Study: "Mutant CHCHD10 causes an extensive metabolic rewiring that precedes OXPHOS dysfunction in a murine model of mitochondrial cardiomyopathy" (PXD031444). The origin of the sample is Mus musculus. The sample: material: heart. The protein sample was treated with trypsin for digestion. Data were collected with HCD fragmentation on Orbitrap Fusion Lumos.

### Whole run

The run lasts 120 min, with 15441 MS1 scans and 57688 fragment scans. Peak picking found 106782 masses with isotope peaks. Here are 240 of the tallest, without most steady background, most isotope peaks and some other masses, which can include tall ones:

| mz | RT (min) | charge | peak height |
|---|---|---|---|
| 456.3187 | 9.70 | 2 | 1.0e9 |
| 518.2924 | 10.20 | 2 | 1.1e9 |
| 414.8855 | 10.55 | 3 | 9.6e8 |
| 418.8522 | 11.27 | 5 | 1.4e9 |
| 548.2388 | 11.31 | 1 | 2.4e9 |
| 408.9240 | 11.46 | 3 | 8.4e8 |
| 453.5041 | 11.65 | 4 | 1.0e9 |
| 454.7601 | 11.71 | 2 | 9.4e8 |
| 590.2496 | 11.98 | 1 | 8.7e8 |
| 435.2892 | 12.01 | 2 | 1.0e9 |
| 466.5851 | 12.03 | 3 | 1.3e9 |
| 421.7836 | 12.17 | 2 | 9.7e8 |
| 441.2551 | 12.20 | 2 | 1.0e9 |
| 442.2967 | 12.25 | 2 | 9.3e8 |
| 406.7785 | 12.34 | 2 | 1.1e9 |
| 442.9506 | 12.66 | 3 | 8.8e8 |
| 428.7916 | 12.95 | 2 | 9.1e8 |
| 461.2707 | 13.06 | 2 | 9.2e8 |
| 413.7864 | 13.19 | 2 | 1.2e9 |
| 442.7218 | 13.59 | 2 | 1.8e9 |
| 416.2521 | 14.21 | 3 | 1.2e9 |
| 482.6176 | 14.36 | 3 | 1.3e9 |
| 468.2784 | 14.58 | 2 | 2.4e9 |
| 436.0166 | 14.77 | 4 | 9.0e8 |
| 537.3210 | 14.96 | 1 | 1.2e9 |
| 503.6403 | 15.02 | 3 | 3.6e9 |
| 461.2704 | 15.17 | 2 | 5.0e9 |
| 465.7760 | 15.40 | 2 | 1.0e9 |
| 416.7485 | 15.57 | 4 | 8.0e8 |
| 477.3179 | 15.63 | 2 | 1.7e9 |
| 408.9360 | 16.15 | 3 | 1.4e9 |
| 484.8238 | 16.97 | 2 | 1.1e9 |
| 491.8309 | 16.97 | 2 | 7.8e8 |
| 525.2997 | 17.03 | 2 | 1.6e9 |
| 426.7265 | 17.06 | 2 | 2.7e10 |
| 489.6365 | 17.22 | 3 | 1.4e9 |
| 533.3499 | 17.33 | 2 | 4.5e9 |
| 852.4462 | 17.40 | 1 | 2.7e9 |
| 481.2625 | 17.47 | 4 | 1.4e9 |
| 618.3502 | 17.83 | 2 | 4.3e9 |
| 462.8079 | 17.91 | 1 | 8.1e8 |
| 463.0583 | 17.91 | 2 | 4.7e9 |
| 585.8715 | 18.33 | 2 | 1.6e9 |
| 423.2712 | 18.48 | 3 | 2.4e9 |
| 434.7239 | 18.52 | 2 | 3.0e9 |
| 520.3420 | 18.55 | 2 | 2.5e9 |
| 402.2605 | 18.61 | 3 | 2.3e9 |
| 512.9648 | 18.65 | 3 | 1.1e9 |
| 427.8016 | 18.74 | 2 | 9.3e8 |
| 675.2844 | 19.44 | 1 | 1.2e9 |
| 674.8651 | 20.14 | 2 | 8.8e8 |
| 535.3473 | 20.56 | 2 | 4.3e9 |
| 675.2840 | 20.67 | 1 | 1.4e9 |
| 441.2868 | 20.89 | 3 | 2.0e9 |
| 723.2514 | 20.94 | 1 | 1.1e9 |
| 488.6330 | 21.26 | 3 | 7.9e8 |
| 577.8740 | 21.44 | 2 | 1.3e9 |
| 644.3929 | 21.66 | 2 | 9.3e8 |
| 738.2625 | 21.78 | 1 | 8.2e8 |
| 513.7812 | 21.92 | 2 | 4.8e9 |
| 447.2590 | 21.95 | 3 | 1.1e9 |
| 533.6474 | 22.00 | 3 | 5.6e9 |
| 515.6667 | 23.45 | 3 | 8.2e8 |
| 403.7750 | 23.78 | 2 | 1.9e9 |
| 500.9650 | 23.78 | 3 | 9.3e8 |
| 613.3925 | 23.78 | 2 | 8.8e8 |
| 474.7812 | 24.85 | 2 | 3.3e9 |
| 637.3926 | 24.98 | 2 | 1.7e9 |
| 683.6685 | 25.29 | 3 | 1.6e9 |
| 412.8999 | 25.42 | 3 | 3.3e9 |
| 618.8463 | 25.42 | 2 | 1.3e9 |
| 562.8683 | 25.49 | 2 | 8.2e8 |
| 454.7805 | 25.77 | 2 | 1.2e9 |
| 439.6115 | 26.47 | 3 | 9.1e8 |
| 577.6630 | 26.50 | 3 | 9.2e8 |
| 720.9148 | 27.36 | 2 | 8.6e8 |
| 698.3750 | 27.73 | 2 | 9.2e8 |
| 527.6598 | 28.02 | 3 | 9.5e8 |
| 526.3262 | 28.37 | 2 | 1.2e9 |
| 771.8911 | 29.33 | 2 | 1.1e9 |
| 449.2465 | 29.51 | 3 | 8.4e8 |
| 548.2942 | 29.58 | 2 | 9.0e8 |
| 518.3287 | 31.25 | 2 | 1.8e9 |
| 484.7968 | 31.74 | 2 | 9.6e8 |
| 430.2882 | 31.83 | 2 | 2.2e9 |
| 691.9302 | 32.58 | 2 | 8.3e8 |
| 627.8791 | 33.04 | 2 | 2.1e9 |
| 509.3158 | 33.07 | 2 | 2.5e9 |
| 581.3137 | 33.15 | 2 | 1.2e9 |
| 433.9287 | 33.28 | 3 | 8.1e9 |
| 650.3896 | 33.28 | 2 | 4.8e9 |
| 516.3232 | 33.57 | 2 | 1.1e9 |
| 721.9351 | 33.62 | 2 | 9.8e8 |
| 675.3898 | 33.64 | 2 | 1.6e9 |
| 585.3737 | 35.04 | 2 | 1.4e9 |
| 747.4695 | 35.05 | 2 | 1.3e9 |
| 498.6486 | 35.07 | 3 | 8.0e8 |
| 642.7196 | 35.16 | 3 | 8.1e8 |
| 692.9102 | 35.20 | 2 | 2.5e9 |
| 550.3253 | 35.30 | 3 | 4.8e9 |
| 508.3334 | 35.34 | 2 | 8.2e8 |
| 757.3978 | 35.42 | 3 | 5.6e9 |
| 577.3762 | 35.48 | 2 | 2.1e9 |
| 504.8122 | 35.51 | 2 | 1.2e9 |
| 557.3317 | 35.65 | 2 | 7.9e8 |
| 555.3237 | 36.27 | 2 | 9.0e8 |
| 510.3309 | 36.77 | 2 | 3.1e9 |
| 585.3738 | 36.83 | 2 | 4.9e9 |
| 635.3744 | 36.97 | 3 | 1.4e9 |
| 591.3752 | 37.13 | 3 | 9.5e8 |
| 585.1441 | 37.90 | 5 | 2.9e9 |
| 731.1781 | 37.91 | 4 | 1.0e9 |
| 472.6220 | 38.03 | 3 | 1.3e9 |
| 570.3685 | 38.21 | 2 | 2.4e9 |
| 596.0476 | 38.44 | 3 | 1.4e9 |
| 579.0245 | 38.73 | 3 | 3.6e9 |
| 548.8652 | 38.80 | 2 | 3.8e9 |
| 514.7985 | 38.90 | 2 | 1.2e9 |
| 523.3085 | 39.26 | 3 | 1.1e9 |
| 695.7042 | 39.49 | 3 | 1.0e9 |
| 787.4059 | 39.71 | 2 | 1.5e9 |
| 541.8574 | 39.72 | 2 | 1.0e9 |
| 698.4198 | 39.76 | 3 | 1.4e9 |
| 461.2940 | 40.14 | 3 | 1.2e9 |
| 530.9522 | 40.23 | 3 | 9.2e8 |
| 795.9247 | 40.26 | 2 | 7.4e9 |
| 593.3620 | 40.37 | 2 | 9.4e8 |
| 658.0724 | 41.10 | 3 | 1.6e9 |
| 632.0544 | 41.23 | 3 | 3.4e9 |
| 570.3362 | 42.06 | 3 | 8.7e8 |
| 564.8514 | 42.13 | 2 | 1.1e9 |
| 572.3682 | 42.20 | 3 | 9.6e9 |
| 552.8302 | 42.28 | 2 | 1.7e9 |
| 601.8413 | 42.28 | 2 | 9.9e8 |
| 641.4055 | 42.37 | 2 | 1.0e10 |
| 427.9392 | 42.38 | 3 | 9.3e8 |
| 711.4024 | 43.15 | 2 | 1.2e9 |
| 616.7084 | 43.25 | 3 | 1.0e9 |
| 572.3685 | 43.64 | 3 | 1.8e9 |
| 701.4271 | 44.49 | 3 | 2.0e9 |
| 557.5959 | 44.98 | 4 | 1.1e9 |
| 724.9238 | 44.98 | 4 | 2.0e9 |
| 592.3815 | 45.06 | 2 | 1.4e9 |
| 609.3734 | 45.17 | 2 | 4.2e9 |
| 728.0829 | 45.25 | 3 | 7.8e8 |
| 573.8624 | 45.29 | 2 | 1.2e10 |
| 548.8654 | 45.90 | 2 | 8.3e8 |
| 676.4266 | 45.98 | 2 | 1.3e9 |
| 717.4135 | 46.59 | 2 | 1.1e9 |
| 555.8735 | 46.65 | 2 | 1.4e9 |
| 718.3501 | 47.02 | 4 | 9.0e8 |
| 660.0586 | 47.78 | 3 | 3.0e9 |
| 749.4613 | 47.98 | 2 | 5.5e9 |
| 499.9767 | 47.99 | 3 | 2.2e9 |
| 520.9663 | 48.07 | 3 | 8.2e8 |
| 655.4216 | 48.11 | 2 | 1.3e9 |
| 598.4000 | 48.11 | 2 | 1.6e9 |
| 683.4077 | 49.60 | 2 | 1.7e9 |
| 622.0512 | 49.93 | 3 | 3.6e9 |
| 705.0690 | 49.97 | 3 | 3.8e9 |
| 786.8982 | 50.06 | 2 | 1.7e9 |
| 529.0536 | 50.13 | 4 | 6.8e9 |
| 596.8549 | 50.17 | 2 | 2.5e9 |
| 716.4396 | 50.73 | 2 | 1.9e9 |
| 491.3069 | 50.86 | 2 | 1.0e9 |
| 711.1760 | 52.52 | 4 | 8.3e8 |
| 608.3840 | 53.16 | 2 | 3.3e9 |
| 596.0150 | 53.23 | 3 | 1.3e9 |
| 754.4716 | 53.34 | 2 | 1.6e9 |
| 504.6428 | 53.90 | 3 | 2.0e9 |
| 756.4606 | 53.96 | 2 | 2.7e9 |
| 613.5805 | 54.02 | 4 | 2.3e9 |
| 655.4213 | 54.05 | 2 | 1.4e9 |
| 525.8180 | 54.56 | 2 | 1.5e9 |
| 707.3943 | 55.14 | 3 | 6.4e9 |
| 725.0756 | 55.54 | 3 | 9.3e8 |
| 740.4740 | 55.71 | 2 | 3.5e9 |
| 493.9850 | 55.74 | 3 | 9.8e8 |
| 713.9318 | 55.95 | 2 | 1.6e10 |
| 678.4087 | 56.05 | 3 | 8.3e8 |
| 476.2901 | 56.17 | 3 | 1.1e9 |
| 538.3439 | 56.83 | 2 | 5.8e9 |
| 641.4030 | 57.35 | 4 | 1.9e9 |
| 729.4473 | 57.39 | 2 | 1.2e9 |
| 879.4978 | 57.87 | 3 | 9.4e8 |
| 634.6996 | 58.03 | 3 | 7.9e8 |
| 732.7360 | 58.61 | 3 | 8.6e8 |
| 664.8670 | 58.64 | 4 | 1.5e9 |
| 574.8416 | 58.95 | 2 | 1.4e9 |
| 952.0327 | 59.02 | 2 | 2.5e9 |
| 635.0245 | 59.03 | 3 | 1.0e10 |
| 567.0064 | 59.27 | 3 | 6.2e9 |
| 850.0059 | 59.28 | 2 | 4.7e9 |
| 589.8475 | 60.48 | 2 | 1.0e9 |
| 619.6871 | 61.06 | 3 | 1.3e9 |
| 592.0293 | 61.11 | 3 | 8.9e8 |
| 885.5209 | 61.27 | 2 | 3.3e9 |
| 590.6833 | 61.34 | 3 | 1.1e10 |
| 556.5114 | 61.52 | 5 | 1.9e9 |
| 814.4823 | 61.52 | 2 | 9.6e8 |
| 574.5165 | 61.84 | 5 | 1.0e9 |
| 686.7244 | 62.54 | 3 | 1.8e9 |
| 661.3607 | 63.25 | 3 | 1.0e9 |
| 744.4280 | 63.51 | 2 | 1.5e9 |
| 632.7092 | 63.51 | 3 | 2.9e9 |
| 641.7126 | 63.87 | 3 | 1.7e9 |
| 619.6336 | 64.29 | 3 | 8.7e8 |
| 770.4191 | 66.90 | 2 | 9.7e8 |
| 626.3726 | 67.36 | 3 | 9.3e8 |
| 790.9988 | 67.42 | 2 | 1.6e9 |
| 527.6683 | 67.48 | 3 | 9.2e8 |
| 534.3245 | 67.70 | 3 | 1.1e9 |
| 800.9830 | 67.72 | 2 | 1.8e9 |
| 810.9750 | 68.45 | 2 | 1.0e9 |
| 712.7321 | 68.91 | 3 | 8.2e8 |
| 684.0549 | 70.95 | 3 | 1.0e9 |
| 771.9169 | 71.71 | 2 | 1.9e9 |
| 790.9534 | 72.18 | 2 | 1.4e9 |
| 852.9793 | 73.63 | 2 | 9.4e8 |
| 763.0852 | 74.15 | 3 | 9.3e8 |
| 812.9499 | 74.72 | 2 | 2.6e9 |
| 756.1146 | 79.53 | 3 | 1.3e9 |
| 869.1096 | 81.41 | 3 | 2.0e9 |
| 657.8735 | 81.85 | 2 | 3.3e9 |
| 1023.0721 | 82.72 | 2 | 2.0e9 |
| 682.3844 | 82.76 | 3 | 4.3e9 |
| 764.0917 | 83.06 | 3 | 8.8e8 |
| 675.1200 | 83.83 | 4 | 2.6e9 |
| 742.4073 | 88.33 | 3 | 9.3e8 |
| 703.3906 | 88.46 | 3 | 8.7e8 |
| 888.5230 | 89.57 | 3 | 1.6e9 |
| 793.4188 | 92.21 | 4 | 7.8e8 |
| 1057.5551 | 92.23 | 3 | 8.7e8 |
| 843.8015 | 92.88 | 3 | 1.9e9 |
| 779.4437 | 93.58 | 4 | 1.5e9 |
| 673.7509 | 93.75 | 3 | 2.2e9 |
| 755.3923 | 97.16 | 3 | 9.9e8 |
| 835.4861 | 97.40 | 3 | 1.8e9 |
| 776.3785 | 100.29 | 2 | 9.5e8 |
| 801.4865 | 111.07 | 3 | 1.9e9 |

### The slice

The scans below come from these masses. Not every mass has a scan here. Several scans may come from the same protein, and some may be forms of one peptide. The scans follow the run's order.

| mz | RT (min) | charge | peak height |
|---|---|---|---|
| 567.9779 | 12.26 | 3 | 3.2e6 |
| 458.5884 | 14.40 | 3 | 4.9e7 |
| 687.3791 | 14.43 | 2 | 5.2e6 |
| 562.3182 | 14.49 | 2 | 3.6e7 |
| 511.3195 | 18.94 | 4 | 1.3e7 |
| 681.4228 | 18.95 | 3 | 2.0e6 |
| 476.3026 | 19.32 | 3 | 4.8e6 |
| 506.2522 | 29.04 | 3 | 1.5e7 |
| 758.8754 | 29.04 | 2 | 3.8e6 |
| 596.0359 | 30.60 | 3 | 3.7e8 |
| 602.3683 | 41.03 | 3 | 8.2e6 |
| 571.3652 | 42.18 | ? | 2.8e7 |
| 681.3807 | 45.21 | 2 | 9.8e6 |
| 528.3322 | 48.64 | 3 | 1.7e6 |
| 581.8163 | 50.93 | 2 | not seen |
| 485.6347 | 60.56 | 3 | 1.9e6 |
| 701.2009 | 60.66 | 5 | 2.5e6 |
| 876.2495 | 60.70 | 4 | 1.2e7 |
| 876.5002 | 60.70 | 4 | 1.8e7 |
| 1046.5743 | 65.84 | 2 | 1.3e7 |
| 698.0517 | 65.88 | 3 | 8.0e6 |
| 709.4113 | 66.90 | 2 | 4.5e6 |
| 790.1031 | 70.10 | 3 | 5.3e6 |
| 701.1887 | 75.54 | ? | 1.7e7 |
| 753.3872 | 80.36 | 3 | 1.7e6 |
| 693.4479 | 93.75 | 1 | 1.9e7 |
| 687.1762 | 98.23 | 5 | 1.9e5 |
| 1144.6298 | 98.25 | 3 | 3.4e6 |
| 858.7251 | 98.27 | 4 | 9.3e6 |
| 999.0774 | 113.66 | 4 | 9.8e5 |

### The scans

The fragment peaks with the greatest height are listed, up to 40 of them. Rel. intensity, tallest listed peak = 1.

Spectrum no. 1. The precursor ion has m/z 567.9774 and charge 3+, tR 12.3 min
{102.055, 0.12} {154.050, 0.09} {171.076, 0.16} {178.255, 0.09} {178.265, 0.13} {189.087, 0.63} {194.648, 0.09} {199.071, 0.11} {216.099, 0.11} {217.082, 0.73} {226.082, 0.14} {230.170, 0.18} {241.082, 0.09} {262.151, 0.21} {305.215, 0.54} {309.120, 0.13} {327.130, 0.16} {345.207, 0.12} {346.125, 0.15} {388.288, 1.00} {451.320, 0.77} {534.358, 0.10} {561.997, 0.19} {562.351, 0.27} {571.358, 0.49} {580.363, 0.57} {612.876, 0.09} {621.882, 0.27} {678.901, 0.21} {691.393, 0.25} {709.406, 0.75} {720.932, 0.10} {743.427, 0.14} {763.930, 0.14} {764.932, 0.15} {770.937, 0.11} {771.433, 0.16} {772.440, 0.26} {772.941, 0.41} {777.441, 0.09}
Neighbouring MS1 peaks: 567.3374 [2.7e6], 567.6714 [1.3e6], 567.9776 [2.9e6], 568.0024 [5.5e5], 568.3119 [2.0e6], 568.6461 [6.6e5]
Possible sequences:
#1 SEENTK[TMTpro]EEK[TMTpro]: near certain
From: Hsc70-interacting protein (St13, Q99L47)
Explained peaks:
| m/z | ion |
|---|---|
| 102.055 | imm. E |
| 189.087 | a(2) |
| 199.071 | b(2)-H2O |
| 216.099 | internal-NT |
| 217.082 | b(2) |
| 305.215 | tag ion |
| 346.125 | b(3) |
| 451.320 | y(1) |
| 534.358 | internal-TK[TMTpro] |
| 562.351 | y(2)-H2O |
| 571.358 | y(4)++ |
| 580.363 | y(2) |
| 612.876 | y(5)-H2O++ |
| 621.882 | y(5)++ |
| 678.901 | y(6)++ |
| 691.393 | y(3)-H2O |
| 709.406 | y(3) |
| 743.427 | y(7)++ |
| 777.441 | internal-ENTK[TMTpro] |

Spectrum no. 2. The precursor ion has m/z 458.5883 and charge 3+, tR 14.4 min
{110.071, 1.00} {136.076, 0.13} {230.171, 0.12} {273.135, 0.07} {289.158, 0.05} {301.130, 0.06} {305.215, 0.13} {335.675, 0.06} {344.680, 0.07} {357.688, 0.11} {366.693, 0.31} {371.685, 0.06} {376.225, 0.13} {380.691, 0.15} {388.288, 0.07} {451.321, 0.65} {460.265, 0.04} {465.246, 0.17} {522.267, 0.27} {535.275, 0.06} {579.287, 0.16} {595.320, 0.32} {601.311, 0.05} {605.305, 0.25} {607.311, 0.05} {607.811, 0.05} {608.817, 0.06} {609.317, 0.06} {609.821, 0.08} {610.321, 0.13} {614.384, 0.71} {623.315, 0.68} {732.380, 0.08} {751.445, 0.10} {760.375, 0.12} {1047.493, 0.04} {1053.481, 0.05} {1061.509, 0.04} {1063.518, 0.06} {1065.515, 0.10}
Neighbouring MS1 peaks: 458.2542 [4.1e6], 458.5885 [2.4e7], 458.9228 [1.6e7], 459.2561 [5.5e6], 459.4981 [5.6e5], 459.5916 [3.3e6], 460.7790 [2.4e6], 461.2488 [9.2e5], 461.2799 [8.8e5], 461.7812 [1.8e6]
Possible sequences:
#1 [TMTpro]-C[Carbamidomethyl]GGWSAK[TMTpro]: near certain
From: Fibrocystin-L (Pkhd1l1, Q80ZA4)
Explained peaks:
| m/z | ion |
|---|---|
| 305.215 | tag ion |
| 451.321 | y(1) |
| 465.246 | b(1) |
| 522.267 | b(2) |
| 579.287 | b(3) |

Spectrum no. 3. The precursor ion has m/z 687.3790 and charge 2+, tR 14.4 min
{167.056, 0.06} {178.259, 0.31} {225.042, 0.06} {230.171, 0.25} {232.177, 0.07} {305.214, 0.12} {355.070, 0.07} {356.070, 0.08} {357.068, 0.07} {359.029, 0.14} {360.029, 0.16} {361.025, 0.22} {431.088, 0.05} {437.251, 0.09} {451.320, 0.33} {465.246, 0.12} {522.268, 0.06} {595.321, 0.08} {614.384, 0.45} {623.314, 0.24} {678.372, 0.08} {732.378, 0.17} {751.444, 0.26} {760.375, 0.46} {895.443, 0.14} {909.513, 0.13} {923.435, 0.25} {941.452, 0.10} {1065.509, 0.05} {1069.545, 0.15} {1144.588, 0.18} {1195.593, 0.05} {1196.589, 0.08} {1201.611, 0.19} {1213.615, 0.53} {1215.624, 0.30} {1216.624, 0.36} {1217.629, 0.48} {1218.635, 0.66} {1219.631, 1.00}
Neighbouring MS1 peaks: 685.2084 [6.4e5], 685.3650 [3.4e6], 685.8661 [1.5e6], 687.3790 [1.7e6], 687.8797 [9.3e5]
Same neutral mass as scan 2, in a different charge state and at about the same time. The peaks in common include scan 2's b(1), b(2) and y(1).
Possible sequences:
#1 [TMTpro]-C[Carbamidomethyl]GGWSAK[TMTpro]: very likely
From: Fibrocystin-L (Pkhd1l1, Q80ZA4)
Explained peaks:
| m/z | ion |
|---|---|
| 305.214 | tag ion |
| 437.251 | a(1) |
| 451.320 | y(1) |
| 465.246 | b(1) |
| 522.268 | b(2) |
| 678.372 | prec-H2O++ |
| 895.443 | a(6) |
| 909.513 | y(6) |
| 923.435 | b(6) |

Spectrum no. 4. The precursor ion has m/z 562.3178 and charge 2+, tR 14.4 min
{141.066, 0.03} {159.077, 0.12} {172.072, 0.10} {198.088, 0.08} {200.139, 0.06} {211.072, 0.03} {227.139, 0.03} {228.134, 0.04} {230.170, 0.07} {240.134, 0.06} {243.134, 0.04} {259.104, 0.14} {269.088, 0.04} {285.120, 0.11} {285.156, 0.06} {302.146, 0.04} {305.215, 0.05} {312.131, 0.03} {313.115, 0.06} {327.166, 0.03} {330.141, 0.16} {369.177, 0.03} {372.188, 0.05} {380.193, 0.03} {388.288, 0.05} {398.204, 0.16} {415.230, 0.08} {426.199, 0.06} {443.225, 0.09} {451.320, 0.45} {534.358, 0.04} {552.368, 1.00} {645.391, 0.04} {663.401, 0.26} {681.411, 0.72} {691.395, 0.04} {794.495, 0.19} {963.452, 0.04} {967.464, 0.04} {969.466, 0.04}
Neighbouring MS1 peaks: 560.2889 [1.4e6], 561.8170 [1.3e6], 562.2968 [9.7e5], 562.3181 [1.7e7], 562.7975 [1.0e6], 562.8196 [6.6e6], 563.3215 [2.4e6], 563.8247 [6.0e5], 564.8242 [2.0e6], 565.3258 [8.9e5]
Possible sequences:
#1 ASGNLETK[TMTpro]: near certain
From: Non-selective voltage-gated ion channel VDAC3 (Vdac3, Q60931) (or a close relative)
Explained peaks:
| m/z | ion |
|---|---|
| 141.066 | b(2)-H2O |
| 159.077 | b(2) |
| 172.072 | internal-GN |
| 198.088 | b(3)-H2O |
| 200.139 | internal-NL-CO |
| 228.134 | internal-NL |
| 243.134 | internal-LE |
| 259.104 | internal-SGN |
| 285.156 | internal-GNL |
| 302.146 | a(4) |
| 305.215 | tag ion |
| 312.131 | b(4)-H2O |
| 313.115 | b(4)-NH3 |
| 330.141 | b(4) |
| 372.188 | internal-SGNL |
| 415.230 | a(5) |
| 426.199 | b(5)-NH3 |
| 443.225 | b(5) |
| 451.320 | y(1) |
| 534.358 | y(2)-H2O |
| 552.368 | y(2) |
| 663.401 | y(3)-H2O |
| 681.411 | y(3) |
| 794.495 | y(4) |

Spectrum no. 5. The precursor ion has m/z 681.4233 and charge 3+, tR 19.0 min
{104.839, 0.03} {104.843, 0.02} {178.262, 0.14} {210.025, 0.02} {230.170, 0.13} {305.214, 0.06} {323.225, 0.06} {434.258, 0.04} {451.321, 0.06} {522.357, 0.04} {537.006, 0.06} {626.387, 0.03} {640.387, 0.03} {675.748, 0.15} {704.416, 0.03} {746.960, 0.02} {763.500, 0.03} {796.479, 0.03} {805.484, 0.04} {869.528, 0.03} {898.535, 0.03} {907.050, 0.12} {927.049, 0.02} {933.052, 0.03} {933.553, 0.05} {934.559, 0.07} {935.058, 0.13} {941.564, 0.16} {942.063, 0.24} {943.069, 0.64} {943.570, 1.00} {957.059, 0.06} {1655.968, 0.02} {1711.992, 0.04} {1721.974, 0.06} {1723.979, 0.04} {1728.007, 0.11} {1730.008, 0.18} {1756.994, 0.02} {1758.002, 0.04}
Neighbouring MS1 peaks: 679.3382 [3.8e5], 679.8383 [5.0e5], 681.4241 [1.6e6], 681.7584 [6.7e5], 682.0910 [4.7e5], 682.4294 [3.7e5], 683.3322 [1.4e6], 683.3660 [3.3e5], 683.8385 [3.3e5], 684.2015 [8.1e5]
Possible sequences:
#1 [TMTpro]-EK[TMTpro]RQEQIAK[TMTpro]: very likely
From: Small ribosomal subunit protein eS6 (Rps6, P62754)
Explained peaks:
| m/z | ion |
|---|---|
| 305.214 | tag ion |
| 434.258 | b(1) |
| 451.321 | y(1) |
| 522.357 | y(2) |
| 537.006 | y(8)+++ |
| 640.387 | b(5)++ |
| 675.748 | prec-NH3+++ |
| 704.416 | b(6)++ |
| 763.500 | y(4) |
| 796.479 | b(8)++ |

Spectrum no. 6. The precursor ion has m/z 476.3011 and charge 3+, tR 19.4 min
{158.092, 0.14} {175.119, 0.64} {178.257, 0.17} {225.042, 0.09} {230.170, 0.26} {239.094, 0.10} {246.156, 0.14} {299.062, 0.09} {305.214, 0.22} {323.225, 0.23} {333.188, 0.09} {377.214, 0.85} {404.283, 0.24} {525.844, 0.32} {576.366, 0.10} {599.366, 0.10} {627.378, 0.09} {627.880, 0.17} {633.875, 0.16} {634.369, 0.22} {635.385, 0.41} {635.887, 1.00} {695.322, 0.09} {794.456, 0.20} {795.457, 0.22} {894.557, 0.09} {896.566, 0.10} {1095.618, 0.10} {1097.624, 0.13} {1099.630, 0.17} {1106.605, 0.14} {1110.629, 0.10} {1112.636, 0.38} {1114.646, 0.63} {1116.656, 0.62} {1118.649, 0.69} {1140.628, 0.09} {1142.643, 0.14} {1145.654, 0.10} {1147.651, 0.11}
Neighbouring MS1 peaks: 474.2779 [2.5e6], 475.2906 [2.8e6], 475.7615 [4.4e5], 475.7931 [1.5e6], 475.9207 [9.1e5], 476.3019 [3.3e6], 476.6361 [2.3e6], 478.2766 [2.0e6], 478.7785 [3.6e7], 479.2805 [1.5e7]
Possible sequences:
#1 [TMTpro]-VVK[TMTpro]DTTR: near certain
From: V-type proton ATPase subunit E 1 (Atp6v1e1, P50518)
Explained peaks:
| m/z | ion |
|---|---|
| 158.092 | y(1)-NH3 |
| 175.119 | y(1) |
| 305.214 | tag ion |
| 377.214 | y(3) |
| 404.283 | b(1) |
| 525.844 | b(4)++ |
| 576.366 | b(5)++ |

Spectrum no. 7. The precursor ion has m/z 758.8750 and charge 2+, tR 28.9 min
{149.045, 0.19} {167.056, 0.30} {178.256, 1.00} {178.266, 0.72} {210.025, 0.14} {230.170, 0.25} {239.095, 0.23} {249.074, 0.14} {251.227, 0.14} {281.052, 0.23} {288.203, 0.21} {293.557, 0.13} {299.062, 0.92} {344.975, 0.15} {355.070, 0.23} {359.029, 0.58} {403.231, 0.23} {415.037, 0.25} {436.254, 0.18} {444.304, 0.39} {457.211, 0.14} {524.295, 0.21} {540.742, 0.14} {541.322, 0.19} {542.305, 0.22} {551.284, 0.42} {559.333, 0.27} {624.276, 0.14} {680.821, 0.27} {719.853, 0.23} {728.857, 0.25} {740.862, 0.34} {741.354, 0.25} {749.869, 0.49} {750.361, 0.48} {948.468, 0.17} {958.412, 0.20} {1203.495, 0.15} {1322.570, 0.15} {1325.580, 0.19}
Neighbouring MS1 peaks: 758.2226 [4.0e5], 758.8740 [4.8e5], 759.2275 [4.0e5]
Possible sequences:
#1 [TMTpro]-MDYEDDRLR: near certain
From: Matrin-3 (Matr3, Q8K310)
Explained peaks:
| m/z | ion |
|---|---|
| 288.203 | y(2) |
| 436.254 | b(1) |
| 444.304 | y(3) |
| 541.322 | y(4)-H2O |
| 542.305 | y(4)-NH3 |
| 551.284 | b(2) |
| 559.333 | y(4) |
| 749.869 | prec-H2O++ |
| 750.361 | prec-NH3++ |
| 948.468 | y(7)-H2O |
| 958.412 | b(5) |
| 1325.580 | b(8)-NH3 |

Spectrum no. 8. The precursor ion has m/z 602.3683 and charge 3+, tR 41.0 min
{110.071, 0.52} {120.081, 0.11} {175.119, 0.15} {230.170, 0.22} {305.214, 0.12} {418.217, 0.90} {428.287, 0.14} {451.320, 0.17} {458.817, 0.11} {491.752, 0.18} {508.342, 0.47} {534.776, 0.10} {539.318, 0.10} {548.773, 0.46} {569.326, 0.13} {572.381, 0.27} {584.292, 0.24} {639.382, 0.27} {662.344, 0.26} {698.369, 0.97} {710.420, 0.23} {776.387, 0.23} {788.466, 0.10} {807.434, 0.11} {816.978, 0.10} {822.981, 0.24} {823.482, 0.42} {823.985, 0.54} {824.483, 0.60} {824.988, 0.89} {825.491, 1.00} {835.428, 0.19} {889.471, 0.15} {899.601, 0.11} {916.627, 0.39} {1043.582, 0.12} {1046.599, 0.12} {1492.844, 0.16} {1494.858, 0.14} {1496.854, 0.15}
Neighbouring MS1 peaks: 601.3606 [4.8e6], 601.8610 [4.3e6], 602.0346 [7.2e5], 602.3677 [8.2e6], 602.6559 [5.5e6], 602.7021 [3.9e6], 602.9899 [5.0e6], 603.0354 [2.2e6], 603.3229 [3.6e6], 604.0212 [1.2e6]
Possible sequences:
#1 [TMTpro]-GGQDNIPVLK[TMTpro]R: very likely
From: Sodium/potassium-transporting ATPase subunit alpha-3 (Atp1a3, Q6PIC6)
Explained peaks:
| m/z | ion |
|---|---|
| 175.119 | y(1) |
| 305.214 | tag ion |
| 458.817 | y(5)++ |
| 572.381 | y(7)++ |
| 662.344 | b(4) |
| 776.387 | b(5) |
| 889.471 | b(6) |
| 899.601 | y(5)-NH3 |
| 916.627 | y(5) |

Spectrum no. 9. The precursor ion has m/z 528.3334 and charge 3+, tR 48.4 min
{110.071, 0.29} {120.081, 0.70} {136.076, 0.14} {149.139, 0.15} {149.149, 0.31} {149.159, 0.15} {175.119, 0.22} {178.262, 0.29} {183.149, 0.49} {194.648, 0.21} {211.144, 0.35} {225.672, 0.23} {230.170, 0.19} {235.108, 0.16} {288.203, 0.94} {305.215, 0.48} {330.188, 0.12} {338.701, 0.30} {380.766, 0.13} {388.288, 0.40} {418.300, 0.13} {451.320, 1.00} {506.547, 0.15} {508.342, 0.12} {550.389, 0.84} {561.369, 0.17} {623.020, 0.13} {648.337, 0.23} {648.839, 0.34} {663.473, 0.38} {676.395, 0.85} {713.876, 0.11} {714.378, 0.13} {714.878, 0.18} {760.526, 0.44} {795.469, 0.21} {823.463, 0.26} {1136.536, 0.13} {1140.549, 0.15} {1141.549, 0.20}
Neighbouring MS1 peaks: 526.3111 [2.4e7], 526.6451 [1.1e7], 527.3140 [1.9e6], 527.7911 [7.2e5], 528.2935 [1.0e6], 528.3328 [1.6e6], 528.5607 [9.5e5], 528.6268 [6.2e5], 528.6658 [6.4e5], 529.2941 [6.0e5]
Possible sequences:
#1 K[TMTpro]QDFPLVK[TMTpro]: likely
#2 [TMTpro]-KQDFPLVK[TMTpro]: long shot
From: V-type proton ATPase subunit E 1 (Atp6v1e1, P50518)
Explained peaks (best match):
| m/z | ion |
|---|---|
| 120.081 | imm. F |
| 183.149 | internal-PL-CO |
| 211.144 | internal-PL |
| 305.215 | tag ion |
| 330.188 | b(3)-NH3++ |
| 338.701 | b(3)++ |
| 380.766 | y(4)++ |
| 451.320 | y(1) |
| 550.389 | y(2) |
| 561.369 | b(2) |
| 663.473 | y(3) |
| 676.395 | b(3) |
| 760.526 | y(4) |
| 795.469 | a(4) |
| 823.463 | b(4) |

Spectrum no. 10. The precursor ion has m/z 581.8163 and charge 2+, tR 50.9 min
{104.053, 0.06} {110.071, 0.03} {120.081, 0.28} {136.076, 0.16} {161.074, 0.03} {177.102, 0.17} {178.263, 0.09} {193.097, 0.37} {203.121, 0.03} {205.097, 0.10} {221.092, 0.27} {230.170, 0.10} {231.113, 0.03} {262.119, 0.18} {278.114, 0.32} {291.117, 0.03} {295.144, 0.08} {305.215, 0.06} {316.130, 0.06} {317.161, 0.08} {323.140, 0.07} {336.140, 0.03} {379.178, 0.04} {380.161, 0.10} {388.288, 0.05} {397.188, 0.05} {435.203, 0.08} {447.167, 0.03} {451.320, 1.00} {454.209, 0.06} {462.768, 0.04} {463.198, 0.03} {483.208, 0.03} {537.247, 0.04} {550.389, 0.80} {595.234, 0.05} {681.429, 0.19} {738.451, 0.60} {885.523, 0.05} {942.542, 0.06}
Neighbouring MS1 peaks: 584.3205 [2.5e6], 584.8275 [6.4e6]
Possible sequences:
#1 GYGFGMVK[TMTpro]: near certain
From: Non-selective voltage-gated ion channel VDAC3 (Vdac3, Q60931)
Explained peaks:
| m/z | ion |
|---|---|
| 104.053 | imm. M |
| 120.081 | imm. F |
| 136.076 | imm. Y |
| 177.102 | internal-GF-CO |
| 193.097 | a(2) |
| 205.097 | internal-GF |
| 221.092 | b(2) |
| 262.119 | internal-GFG |
| 278.114 | b(3) |
| 305.215 | tag ion |
| 336.140 | internal-FGM |
| 435.203 | internal-FGMV |
| 451.320 | y(1) |
| 550.389 | y(2) |
| 595.234 | b(6)-H2O |
| 681.429 | y(3) |
| 738.451 | y(4) |
| 885.523 | y(5) |
| 942.542 | y(6) |

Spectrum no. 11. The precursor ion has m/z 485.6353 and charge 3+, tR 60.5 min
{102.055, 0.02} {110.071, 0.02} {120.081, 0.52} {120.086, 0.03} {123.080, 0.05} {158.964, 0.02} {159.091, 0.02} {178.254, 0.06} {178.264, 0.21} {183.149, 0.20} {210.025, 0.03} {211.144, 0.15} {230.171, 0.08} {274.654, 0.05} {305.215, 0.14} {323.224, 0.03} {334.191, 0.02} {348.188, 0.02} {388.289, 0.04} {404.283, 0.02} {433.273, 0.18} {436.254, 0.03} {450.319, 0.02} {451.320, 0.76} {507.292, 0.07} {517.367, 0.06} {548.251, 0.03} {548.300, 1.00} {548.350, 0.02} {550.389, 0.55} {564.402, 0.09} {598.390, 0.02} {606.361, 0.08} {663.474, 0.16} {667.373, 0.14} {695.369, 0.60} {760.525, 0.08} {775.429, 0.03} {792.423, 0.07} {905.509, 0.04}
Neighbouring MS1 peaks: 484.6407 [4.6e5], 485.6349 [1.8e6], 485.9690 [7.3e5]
Possible sequences:
#1 [TMTpro]-QDFPLVK[TMTpro]: near certain
From: V-type proton ATPase subunit E 1 (Atp6v1e1, P50518)
Explained peaks:
| m/z | ion |
|---|---|
| 120.081 | imm. F |
| 183.149 | internal-PL-CO |
| 211.144 | internal-PL |
| 305.215 | tag ion |
| 433.273 | b(1) |
| 451.320 | y(1) |
| 548.300 | b(2) |
| 550.389 | y(2) |
| 663.474 | y(3) |
| 667.373 | a(3) |
| 695.369 | b(3) |
| 760.525 | y(4) |
| 792.423 | b(4) |
| 905.509 | b(5) |

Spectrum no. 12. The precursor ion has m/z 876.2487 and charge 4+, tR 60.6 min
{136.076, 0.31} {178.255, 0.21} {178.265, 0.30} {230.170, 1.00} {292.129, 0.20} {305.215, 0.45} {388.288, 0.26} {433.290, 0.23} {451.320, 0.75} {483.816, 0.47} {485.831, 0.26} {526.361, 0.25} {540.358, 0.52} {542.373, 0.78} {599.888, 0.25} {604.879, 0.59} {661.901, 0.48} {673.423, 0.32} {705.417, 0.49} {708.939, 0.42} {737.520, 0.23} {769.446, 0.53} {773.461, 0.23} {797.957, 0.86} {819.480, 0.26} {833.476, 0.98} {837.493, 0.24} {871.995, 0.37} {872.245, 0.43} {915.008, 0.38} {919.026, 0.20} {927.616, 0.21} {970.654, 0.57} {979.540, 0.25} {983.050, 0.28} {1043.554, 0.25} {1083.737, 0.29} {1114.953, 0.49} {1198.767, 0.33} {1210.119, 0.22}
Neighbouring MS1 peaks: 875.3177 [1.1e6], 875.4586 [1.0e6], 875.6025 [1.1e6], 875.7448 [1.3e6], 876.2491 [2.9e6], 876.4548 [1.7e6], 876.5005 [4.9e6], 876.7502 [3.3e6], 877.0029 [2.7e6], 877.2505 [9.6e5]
Possible sequences:
#1 [TMTpro]-K[TMTpro]QTIENSQGAYQEAFDISK[TMTpro]K[TMTpro]: near certain
From: 14-3-3 protein theta (Ywhaq, P68254)
Explained peaks:
| m/z | ion |
|---|---|
| 136.076 | imm. Y |
| 292.129 | internal-YQ |
| 305.215 | tag ion |
| 433.290 | b(2)++ |
| 451.320 | y(1) |
| 483.816 | b(3)++ |
| 485.831 | y(3)++ |
| 540.358 | b(4)++ |
| 542.373 | y(4)++ |
| 599.888 | y(5)++ |
| 604.879 | b(5)++ |
| 661.901 | b(6)++ |
| 673.423 | y(6)++ |
| 705.417 | b(7)++ |
| 708.939 | y(7)++ |
| 737.520 | b(1) |
| 769.446 | b(8)++ |
| 773.461 | y(8)++ |
| 797.957 | b(9)++ |
| 833.476 | b(10)++ |
| 837.493 | y(9)++ |
| 871.995 | prec-NH3++++ |
| 872.245 | prec-NH3++++ 13C |
| 915.008 | b(11)++ |
| 919.026 | y(10)++ |
| 970.654 | y(3) |
| 983.050 | y(12)++ |
| 1043.554 | b(13)++ |
| 1083.737 | y(4) |
| 1198.767 | y(5) |
| 1210.119 | b(16)++ |

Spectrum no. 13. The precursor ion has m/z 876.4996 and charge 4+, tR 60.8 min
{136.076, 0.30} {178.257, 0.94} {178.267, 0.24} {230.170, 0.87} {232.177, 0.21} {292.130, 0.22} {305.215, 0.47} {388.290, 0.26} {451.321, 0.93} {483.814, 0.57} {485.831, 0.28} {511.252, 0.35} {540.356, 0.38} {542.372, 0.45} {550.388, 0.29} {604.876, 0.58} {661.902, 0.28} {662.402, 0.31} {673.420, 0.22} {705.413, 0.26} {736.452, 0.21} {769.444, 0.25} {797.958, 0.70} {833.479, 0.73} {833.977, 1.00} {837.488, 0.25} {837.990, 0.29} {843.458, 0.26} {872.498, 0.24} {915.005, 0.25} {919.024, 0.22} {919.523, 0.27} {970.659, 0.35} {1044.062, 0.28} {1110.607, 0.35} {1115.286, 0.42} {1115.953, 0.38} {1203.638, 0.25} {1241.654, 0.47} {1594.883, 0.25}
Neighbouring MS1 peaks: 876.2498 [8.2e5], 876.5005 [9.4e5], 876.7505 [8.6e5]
Possible sequences:
#1 [TMTpro]-K[TMTpro]QTIENSQGAYQEAFDISK[TMTpro]K[TMTpro] selected as M+1: very likely
From: 14-3-3 protein theta (Ywhaq, P68254)
Explained peaks:
| m/z | ion |
|---|---|
| 136.076 | imm. Y |
| 292.130 | internal-YQ |
| 305.215 | tag ion |
| 451.321 | y(1) |
| 483.814 | b(3)++ |
| 485.831 | y(3)++ |
| 540.356 | b(4)++ |
| 542.372 | y(4)++ |
| 604.876 | b(5)++ |
| 661.902 | b(6)++ |
| 662.402 | b(6)++ 13C |
| 673.420 | y(6)++ |
| 705.413 | b(7)++ |
| 769.444 | b(8)++ |
| 797.958 | b(9)++ |
| 833.479 | b(10)++ |
| 833.977 | b(10)++ 13C |
| 837.488 | y(9)++ |
| 837.990 | y(9)++ 13C |
| 915.005 | b(11)++ |
| 919.024 | y(10)++ |
| 919.523 | y(10)++ 13C |
| 970.659 | y(3) |
| 1203.638 | y(16)-NH3++ |

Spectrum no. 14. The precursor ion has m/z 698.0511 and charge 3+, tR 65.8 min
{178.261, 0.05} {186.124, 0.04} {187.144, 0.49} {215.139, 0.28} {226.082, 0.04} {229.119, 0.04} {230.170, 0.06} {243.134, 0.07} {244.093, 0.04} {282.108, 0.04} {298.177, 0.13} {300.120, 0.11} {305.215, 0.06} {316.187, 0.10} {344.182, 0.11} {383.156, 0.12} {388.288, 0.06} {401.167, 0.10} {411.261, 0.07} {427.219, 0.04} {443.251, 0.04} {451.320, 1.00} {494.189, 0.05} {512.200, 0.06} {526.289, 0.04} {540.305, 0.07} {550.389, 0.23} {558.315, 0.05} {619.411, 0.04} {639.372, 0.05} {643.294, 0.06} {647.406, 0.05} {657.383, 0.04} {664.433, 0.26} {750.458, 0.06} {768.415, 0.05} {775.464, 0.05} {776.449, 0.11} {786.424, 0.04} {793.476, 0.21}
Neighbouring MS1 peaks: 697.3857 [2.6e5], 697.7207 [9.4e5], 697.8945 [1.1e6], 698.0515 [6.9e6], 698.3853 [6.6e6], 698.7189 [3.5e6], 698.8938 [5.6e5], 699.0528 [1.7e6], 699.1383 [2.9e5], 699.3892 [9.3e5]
Possible sequences:
#1 TITLEVEPSDTIENVK[TMTpro]: near certain
From: Ubiquitin-ribosomal protein eS31 fusion protein (Rps27a, P62983) (or a close relative)
Explained peaks:
| m/z | ion |
|---|---|
| 187.144 | a(2) |
| 215.139 | b(2) |
| 226.082 | internal-EN-H2O |
| 229.119 | internal-EV |
| 243.134 | internal-LE |
| 244.093 | internal-EN |
| 282.108 | internal-PSD-H2O |
| 298.177 | b(3)-H2O |
| 300.120 | internal-PSD |
| 305.215 | tag ion |
| 316.187 | b(3) |
| 344.182 | internal-TLE |
| 401.167 | internal-PSDT |
| 411.261 | b(4)-H2O |
| 443.251 | internal-TLEV |
| 451.320 | y(1) |
| 540.305 | b(5)-H2O |
| 550.389 | y(2) |
| 558.315 | b(5) |
| 639.372 | b(6)-H2O |
| 643.294 | internal-PSDTIE |
| 647.406 | y(3)-NH3 |
| 657.383 | b(6) |
| 664.433 | y(3) |
| 768.415 | b(7)-H2O |
| 775.464 | y(4)-H2O |
| 776.449 | y(4)-NH3 |
| 786.424 | b(7) |
| 793.476 | y(4) |

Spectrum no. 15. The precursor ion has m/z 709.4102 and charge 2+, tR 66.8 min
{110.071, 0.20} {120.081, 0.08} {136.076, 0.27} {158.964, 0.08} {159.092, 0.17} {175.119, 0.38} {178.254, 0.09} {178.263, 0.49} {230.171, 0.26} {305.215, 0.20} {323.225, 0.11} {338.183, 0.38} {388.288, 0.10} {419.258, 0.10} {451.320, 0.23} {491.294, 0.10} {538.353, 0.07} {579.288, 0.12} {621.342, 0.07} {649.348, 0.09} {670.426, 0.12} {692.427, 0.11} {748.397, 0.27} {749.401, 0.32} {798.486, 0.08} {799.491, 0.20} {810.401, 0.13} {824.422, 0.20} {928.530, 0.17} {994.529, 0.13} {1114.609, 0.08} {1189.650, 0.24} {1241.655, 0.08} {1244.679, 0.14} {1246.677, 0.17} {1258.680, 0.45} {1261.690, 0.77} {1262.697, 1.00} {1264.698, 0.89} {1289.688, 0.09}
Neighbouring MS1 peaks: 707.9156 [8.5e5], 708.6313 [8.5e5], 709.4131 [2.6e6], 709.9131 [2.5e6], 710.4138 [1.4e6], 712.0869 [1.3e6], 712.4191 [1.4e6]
Possible sequences:
#1 [TMTpro]-WEQPLTALR: very likely
From: Ubiquinone biosynthesis protein COQ4 homolog, mitochondrial (Coq4, Q8BGB8)
Explained peaks:
| m/z | ion |
|---|---|
| 159.092 | imm. W |
| 175.119 | y(1) |
| 305.215 | tag ion |
| 491.294 | b(1) |
| 670.426 | y(6) |
| 748.397 | b(3) |
| 798.486 | y(7) |

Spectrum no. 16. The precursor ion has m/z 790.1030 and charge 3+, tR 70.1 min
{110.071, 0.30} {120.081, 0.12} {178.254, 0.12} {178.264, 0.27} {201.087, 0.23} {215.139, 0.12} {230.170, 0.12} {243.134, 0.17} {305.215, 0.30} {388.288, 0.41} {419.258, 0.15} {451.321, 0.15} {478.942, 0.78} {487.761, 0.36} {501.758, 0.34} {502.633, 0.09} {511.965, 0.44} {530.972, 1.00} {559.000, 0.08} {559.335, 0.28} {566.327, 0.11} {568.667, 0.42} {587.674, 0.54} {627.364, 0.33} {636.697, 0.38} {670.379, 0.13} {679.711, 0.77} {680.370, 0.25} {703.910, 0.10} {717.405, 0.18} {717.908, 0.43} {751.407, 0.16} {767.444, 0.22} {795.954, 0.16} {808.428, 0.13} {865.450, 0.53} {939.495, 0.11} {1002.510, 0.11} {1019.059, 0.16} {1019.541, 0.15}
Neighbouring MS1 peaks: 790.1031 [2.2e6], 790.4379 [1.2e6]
Possible sequences:
#1 [TMTpro]-NFNAGGHK[TMTpro]VGLGFELEA: near certain
From: Non-selective voltage-gated ion channel VDAC3 (Vdac3, Q60931)
Explained peaks:
| m/z | ion |
|---|---|
| 110.071 | imm. H |
| 120.081 | imm. F |
| 201.087 | y(2)-H2O |
| 305.215 | tag ion |
| 419.258 | b(1) |
| 501.758 | b(7)++ |
| 566.327 | b(2) |
| 680.370 | b(3) |
| 717.908 | b(8)++ |
| 751.407 | b(4) |
| 767.444 | b(9)++ |
| 795.954 | b(10)++ |
| 808.428 | b(5) |
| 865.450 | b(6) |
| 1002.510 | b(7) |
| 1019.059 | b(14)++ |

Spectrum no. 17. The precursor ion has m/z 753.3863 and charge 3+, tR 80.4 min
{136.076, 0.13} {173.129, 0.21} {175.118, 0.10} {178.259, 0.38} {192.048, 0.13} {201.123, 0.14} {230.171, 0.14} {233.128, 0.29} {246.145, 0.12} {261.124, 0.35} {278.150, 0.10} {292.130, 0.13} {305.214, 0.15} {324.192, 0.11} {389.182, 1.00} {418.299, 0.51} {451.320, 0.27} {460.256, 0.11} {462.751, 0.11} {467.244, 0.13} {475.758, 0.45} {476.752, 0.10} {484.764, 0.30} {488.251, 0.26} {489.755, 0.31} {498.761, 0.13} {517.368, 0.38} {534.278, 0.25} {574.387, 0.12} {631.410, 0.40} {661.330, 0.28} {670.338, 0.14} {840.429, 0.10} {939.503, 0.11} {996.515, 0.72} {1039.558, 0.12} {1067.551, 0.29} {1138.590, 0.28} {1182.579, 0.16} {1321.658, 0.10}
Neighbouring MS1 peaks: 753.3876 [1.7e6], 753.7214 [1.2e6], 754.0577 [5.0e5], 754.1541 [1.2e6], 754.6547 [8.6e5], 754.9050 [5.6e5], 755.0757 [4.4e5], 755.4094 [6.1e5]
Possible sequences:
#1 [TMTpro]-TEEGPTLSYGRDGRSATR selected as M+1: toss-up
From: Matrin-3 (Matr3, Q8K310), if the peptide is right
Explained peaks:
| m/z | ion |
|---|---|
| 136.076 | imm. Y |
| 175.118 | y(1) |
| 305.214 | tag ion |
| 488.251 | y(9)++ |
| 661.330 | y(12)-NH3++ |
| 1138.590 | y(10) |
| 1321.658 | b(10)-H2O |

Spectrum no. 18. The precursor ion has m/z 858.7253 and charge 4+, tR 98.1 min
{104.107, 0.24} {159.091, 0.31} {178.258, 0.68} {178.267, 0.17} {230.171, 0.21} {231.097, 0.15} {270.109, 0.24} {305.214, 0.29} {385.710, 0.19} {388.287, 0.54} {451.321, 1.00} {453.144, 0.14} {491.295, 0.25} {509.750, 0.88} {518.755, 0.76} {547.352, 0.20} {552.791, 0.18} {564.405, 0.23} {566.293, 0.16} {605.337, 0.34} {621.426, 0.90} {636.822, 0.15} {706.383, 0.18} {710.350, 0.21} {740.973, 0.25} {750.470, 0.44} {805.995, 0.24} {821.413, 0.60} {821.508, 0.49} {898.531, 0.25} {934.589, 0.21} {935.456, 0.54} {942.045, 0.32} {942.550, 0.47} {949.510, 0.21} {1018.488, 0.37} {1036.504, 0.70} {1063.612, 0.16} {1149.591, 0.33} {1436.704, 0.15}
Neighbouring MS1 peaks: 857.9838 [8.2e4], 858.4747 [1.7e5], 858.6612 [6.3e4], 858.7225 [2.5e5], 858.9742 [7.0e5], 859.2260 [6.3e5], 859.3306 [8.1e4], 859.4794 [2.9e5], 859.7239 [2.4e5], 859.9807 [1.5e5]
Possible sequences:
#1 [TMTpro]-WNTDNTLGTEISWENK[TMTpro]LAEGLK[TMTpro]: near certain
From: Non-selective voltage-gated ion channel VDAC3 (Vdac3, Q60931)
Explained peaks:
| m/z | ion |
|---|---|
| 159.091 | imm. W |
| 231.097 | internal-TE |
| 305.214 | tag ion |
| 451.321 | y(1) |
| 491.295 | b(1) |
| 547.352 | internal-NK[TMTpro] |
| 564.405 | y(2) |
| 605.337 | b(2) |
| 621.426 | y(3) |
| 706.383 | b(3) |
| 740.973 | y(8)++ |
| 750.470 | y(4) |
| 821.413 | b(4) |
| 821.508 | y(5) |
| 898.531 | y(10)++ |
| 934.589 | y(6) |
| 935.456 | b(5) |
| 942.045 | y(11)++ |
| 942.550 | y(11)++ 13C |
| 1018.488 | b(6)-H2O |
| 1036.504 | b(6) |
| 1149.591 | b(7) |
| 1436.704 | b(10) |

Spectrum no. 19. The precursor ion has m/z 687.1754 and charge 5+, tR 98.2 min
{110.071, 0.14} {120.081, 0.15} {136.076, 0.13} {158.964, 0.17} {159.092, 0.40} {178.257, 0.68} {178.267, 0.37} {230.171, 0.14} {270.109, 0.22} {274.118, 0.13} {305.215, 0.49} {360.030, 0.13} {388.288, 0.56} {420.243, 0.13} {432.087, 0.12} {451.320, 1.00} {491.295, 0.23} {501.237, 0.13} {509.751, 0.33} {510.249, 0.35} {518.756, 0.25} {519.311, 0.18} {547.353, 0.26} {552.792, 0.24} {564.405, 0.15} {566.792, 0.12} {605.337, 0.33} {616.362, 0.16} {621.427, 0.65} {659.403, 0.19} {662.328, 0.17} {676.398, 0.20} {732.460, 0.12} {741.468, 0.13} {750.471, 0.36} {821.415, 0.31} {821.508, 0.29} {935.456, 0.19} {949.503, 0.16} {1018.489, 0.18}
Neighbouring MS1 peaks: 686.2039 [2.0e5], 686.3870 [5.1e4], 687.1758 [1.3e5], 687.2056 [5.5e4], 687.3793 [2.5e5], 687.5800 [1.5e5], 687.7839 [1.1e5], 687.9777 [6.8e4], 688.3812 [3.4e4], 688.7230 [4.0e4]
The same neutral mass as scan 18, in a different charge state and at about the same time. Recurring here: scan 18's b(2), b(4), b(5), y(1), y(2), y(3), y(4) and y(5).
Possible sequences:
#1 [TMTpro]-WNTDNTLGTEISWENK[TMTpro]LAEGLK[TMTpro]: very likely
From: Non-selective voltage-gated ion channel VDAC3 (Vdac3, Q60931)
Explained peaks:
| m/z | ion |
|---|---|
| 159.092 | imm. W |
| 305.215 | tag ion |
| 451.320 | y(1) |
| 491.295 | b(1) |
| 564.405 | y(2) |
| 605.337 | b(2) |
| 621.427 | y(3) |
| 676.398 | internal-ENK[TMTpro] |
| 732.460 | y(4)-H2O |
| 750.471 | y(4) |
| 821.415 | b(4) |
| 821.508 | y(5) |
| 935.456 | b(5) |
| 1018.489 | b(6)-H2O |

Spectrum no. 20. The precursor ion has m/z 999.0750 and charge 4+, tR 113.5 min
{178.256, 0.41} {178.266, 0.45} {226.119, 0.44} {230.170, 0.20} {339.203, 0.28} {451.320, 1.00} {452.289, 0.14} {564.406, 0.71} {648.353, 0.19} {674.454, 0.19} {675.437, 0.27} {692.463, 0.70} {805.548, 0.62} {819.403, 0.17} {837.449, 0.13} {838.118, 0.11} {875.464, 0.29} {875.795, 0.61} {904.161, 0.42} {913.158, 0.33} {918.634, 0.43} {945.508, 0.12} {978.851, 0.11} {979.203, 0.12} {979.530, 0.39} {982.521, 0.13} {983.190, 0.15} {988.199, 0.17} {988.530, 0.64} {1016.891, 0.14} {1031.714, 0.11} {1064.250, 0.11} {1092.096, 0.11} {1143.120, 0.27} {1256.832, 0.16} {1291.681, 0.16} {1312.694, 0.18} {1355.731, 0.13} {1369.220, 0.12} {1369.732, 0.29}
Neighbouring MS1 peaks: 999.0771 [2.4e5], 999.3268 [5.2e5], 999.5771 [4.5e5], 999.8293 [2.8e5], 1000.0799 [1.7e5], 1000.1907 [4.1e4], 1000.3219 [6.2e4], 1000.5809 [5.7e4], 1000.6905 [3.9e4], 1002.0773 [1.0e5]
Possible sequences:
#1 [TMTpro]-DLDELSRYPEDK[TMTpro]ITPENLPQILLQLK[TMTpro]: near certain
From: Matrin-3 (Matr3, Q8K310)
Explained peaks:
| m/z | ion |
|---|---|
| 226.119 | internal-PQ |
| 339.203 | internal-LPQ |
| 451.320 | y(1) |
| 452.289 | internal-LPQI |
| 564.406 | y(2) |
| 648.353 | b(3) |
| 674.454 | y(3)-H2O |
| 675.437 | y(3)-NH3 |
| 692.463 | y(3) |
| 805.548 | y(4) |
| 819.403 | b(11)++ |
| 837.449 | b(16)+++ |
| 875.464 | b(17)+++ |
| 875.795 | b(17)+++ 13C |
| 913.158 | b(18)+++ |
| 918.634 | y(5) |
| 945.508 | b(19)+++ |
| 988.199 | b(20)+++ |
| 1031.714 | y(6) |
| 1092.096 | b(13)++ |
| 1256.832 | y(8) |
| 1312.694 | b(17)++ |

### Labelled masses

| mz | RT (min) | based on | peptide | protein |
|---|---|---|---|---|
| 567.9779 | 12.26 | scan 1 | SEENTK[TMTpro]EEK[TMTpro] | St13 |
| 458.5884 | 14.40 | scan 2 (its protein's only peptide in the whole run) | [TMTpro]-C[Carbamidomethyl]GGWSAK[TMTpro] | Pkhd1l1 (rests on one peptide) |
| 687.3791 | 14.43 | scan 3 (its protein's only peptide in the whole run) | [TMTpro]-C[Carbamidomethyl]GGWSAK[TMTpro] | Pkhd1l1 (rests on one peptide) |
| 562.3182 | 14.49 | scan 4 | ASGNLETK[TMTpro] | Vdac3 (or a close relative) |
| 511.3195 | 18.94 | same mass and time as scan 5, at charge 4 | [TMTpro]-EK[TMTpro]RQEQIAK[TMTpro] | Rps6 |
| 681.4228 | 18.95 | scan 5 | [TMTpro]-EK[TMTpro]RQEQIAK[TMTpro] | Rps6 |
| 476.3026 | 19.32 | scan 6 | [TMTpro]-VVK[TMTpro]DTTR | Atp6v1e1 |
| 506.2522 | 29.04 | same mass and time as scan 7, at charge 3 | [TMTpro]-MDYEDDRLR | Matr3 |
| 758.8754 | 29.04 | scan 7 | [TMTpro]-MDYEDDRLR | Matr3 |
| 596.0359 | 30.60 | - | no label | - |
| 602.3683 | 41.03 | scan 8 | [TMTpro]-GGQDNIPVLK[TMTpro]R | Atp1a3 |
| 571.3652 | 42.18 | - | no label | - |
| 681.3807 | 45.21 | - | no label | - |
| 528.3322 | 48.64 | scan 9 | K[TMTpro]QDFPLVK[TMTpro] (site uncertain) | Atp6v1e1 |
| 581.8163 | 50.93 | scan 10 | GYGFGMVK[TMTpro] | Vdac3 |
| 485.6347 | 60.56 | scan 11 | [TMTpro]-QDFPLVK[TMTpro] | Atp6v1e1 |
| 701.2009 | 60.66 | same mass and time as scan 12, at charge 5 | [TMTpro]-K[TMTpro]QTIENSQGAYQEAFDISK[TMTpro]K[TMTpro] | Ywhaq |
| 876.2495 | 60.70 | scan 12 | [TMTpro]-K[TMTpro]QTIENSQGAYQEAFDISK[TMTpro]K[TMTpro] | Ywhaq |
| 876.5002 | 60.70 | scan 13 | [TMTpro]-K[TMTpro]QTIENSQGAYQEAFDISK[TMTpro]K[TMTpro] selected as M+1 | Ywhaq |
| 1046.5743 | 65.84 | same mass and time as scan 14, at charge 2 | TITLEVEPSDTIENVK[TMTpro] | Rps27a (or a close relative) |
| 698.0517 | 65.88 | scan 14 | TITLEVEPSDTIENVK[TMTpro] | Rps27a (or a close relative) |
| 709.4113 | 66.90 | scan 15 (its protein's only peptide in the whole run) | [TMTpro]-WEQPLTALR | Coq4 (rests on one peptide) |
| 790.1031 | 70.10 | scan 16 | [TMTpro]-NFNAGGHK[TMTpro]VGLGFELEA | Vdac3 |
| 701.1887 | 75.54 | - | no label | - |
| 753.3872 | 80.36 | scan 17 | [TMTpro]-TEEGPTLSYGRDGRSATR selected as M+1 (uncertain) | Matr3, if the peptide is right |
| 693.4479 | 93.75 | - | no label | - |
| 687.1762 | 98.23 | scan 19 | [TMTpro]-WNTDNTLGTEISWENK[TMTpro]LAEGLK[TMTpro] | Vdac3 |
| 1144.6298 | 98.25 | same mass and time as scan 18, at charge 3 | [TMTpro]-WNTDNTLGTEISWENK[TMTpro]LAEGLK[TMTpro] | Vdac3 |
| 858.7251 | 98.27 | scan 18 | [TMTpro]-WNTDNTLGTEISWENK[TMTpro]LAEGLK[TMTpro] | Vdac3 |
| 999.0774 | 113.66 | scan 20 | [TMTpro]-DLDELSRYPEDK[TMTpro]ITPENLPQILLQLK[TMTpro] | Matr3 |

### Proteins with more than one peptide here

- Scans 4, 10, 16, 18 and 19: 4 peptides of Non-selective voltage-gated ion channel VDAC3 (Vdac3, Q60931). These scans cover residues 21-28, 54-61, 75-96 and 267-283 of its 283 residues. 1 of the peptides could also come from a close relative.
- Scans 6, 9 and 11: 3 peptides of V-type proton ATPase subunit E 1 (Atp6v1e1, P50518). These scans cover residues 105-111 and 138-145 of its 226 residues.
- Scans 7 and 20: 2 peptides of Matrin-3 (Matr3, Q8K310). These scans cover residues 121-146 and 217-225 of its 846 residues. Scan 17 may belong here too.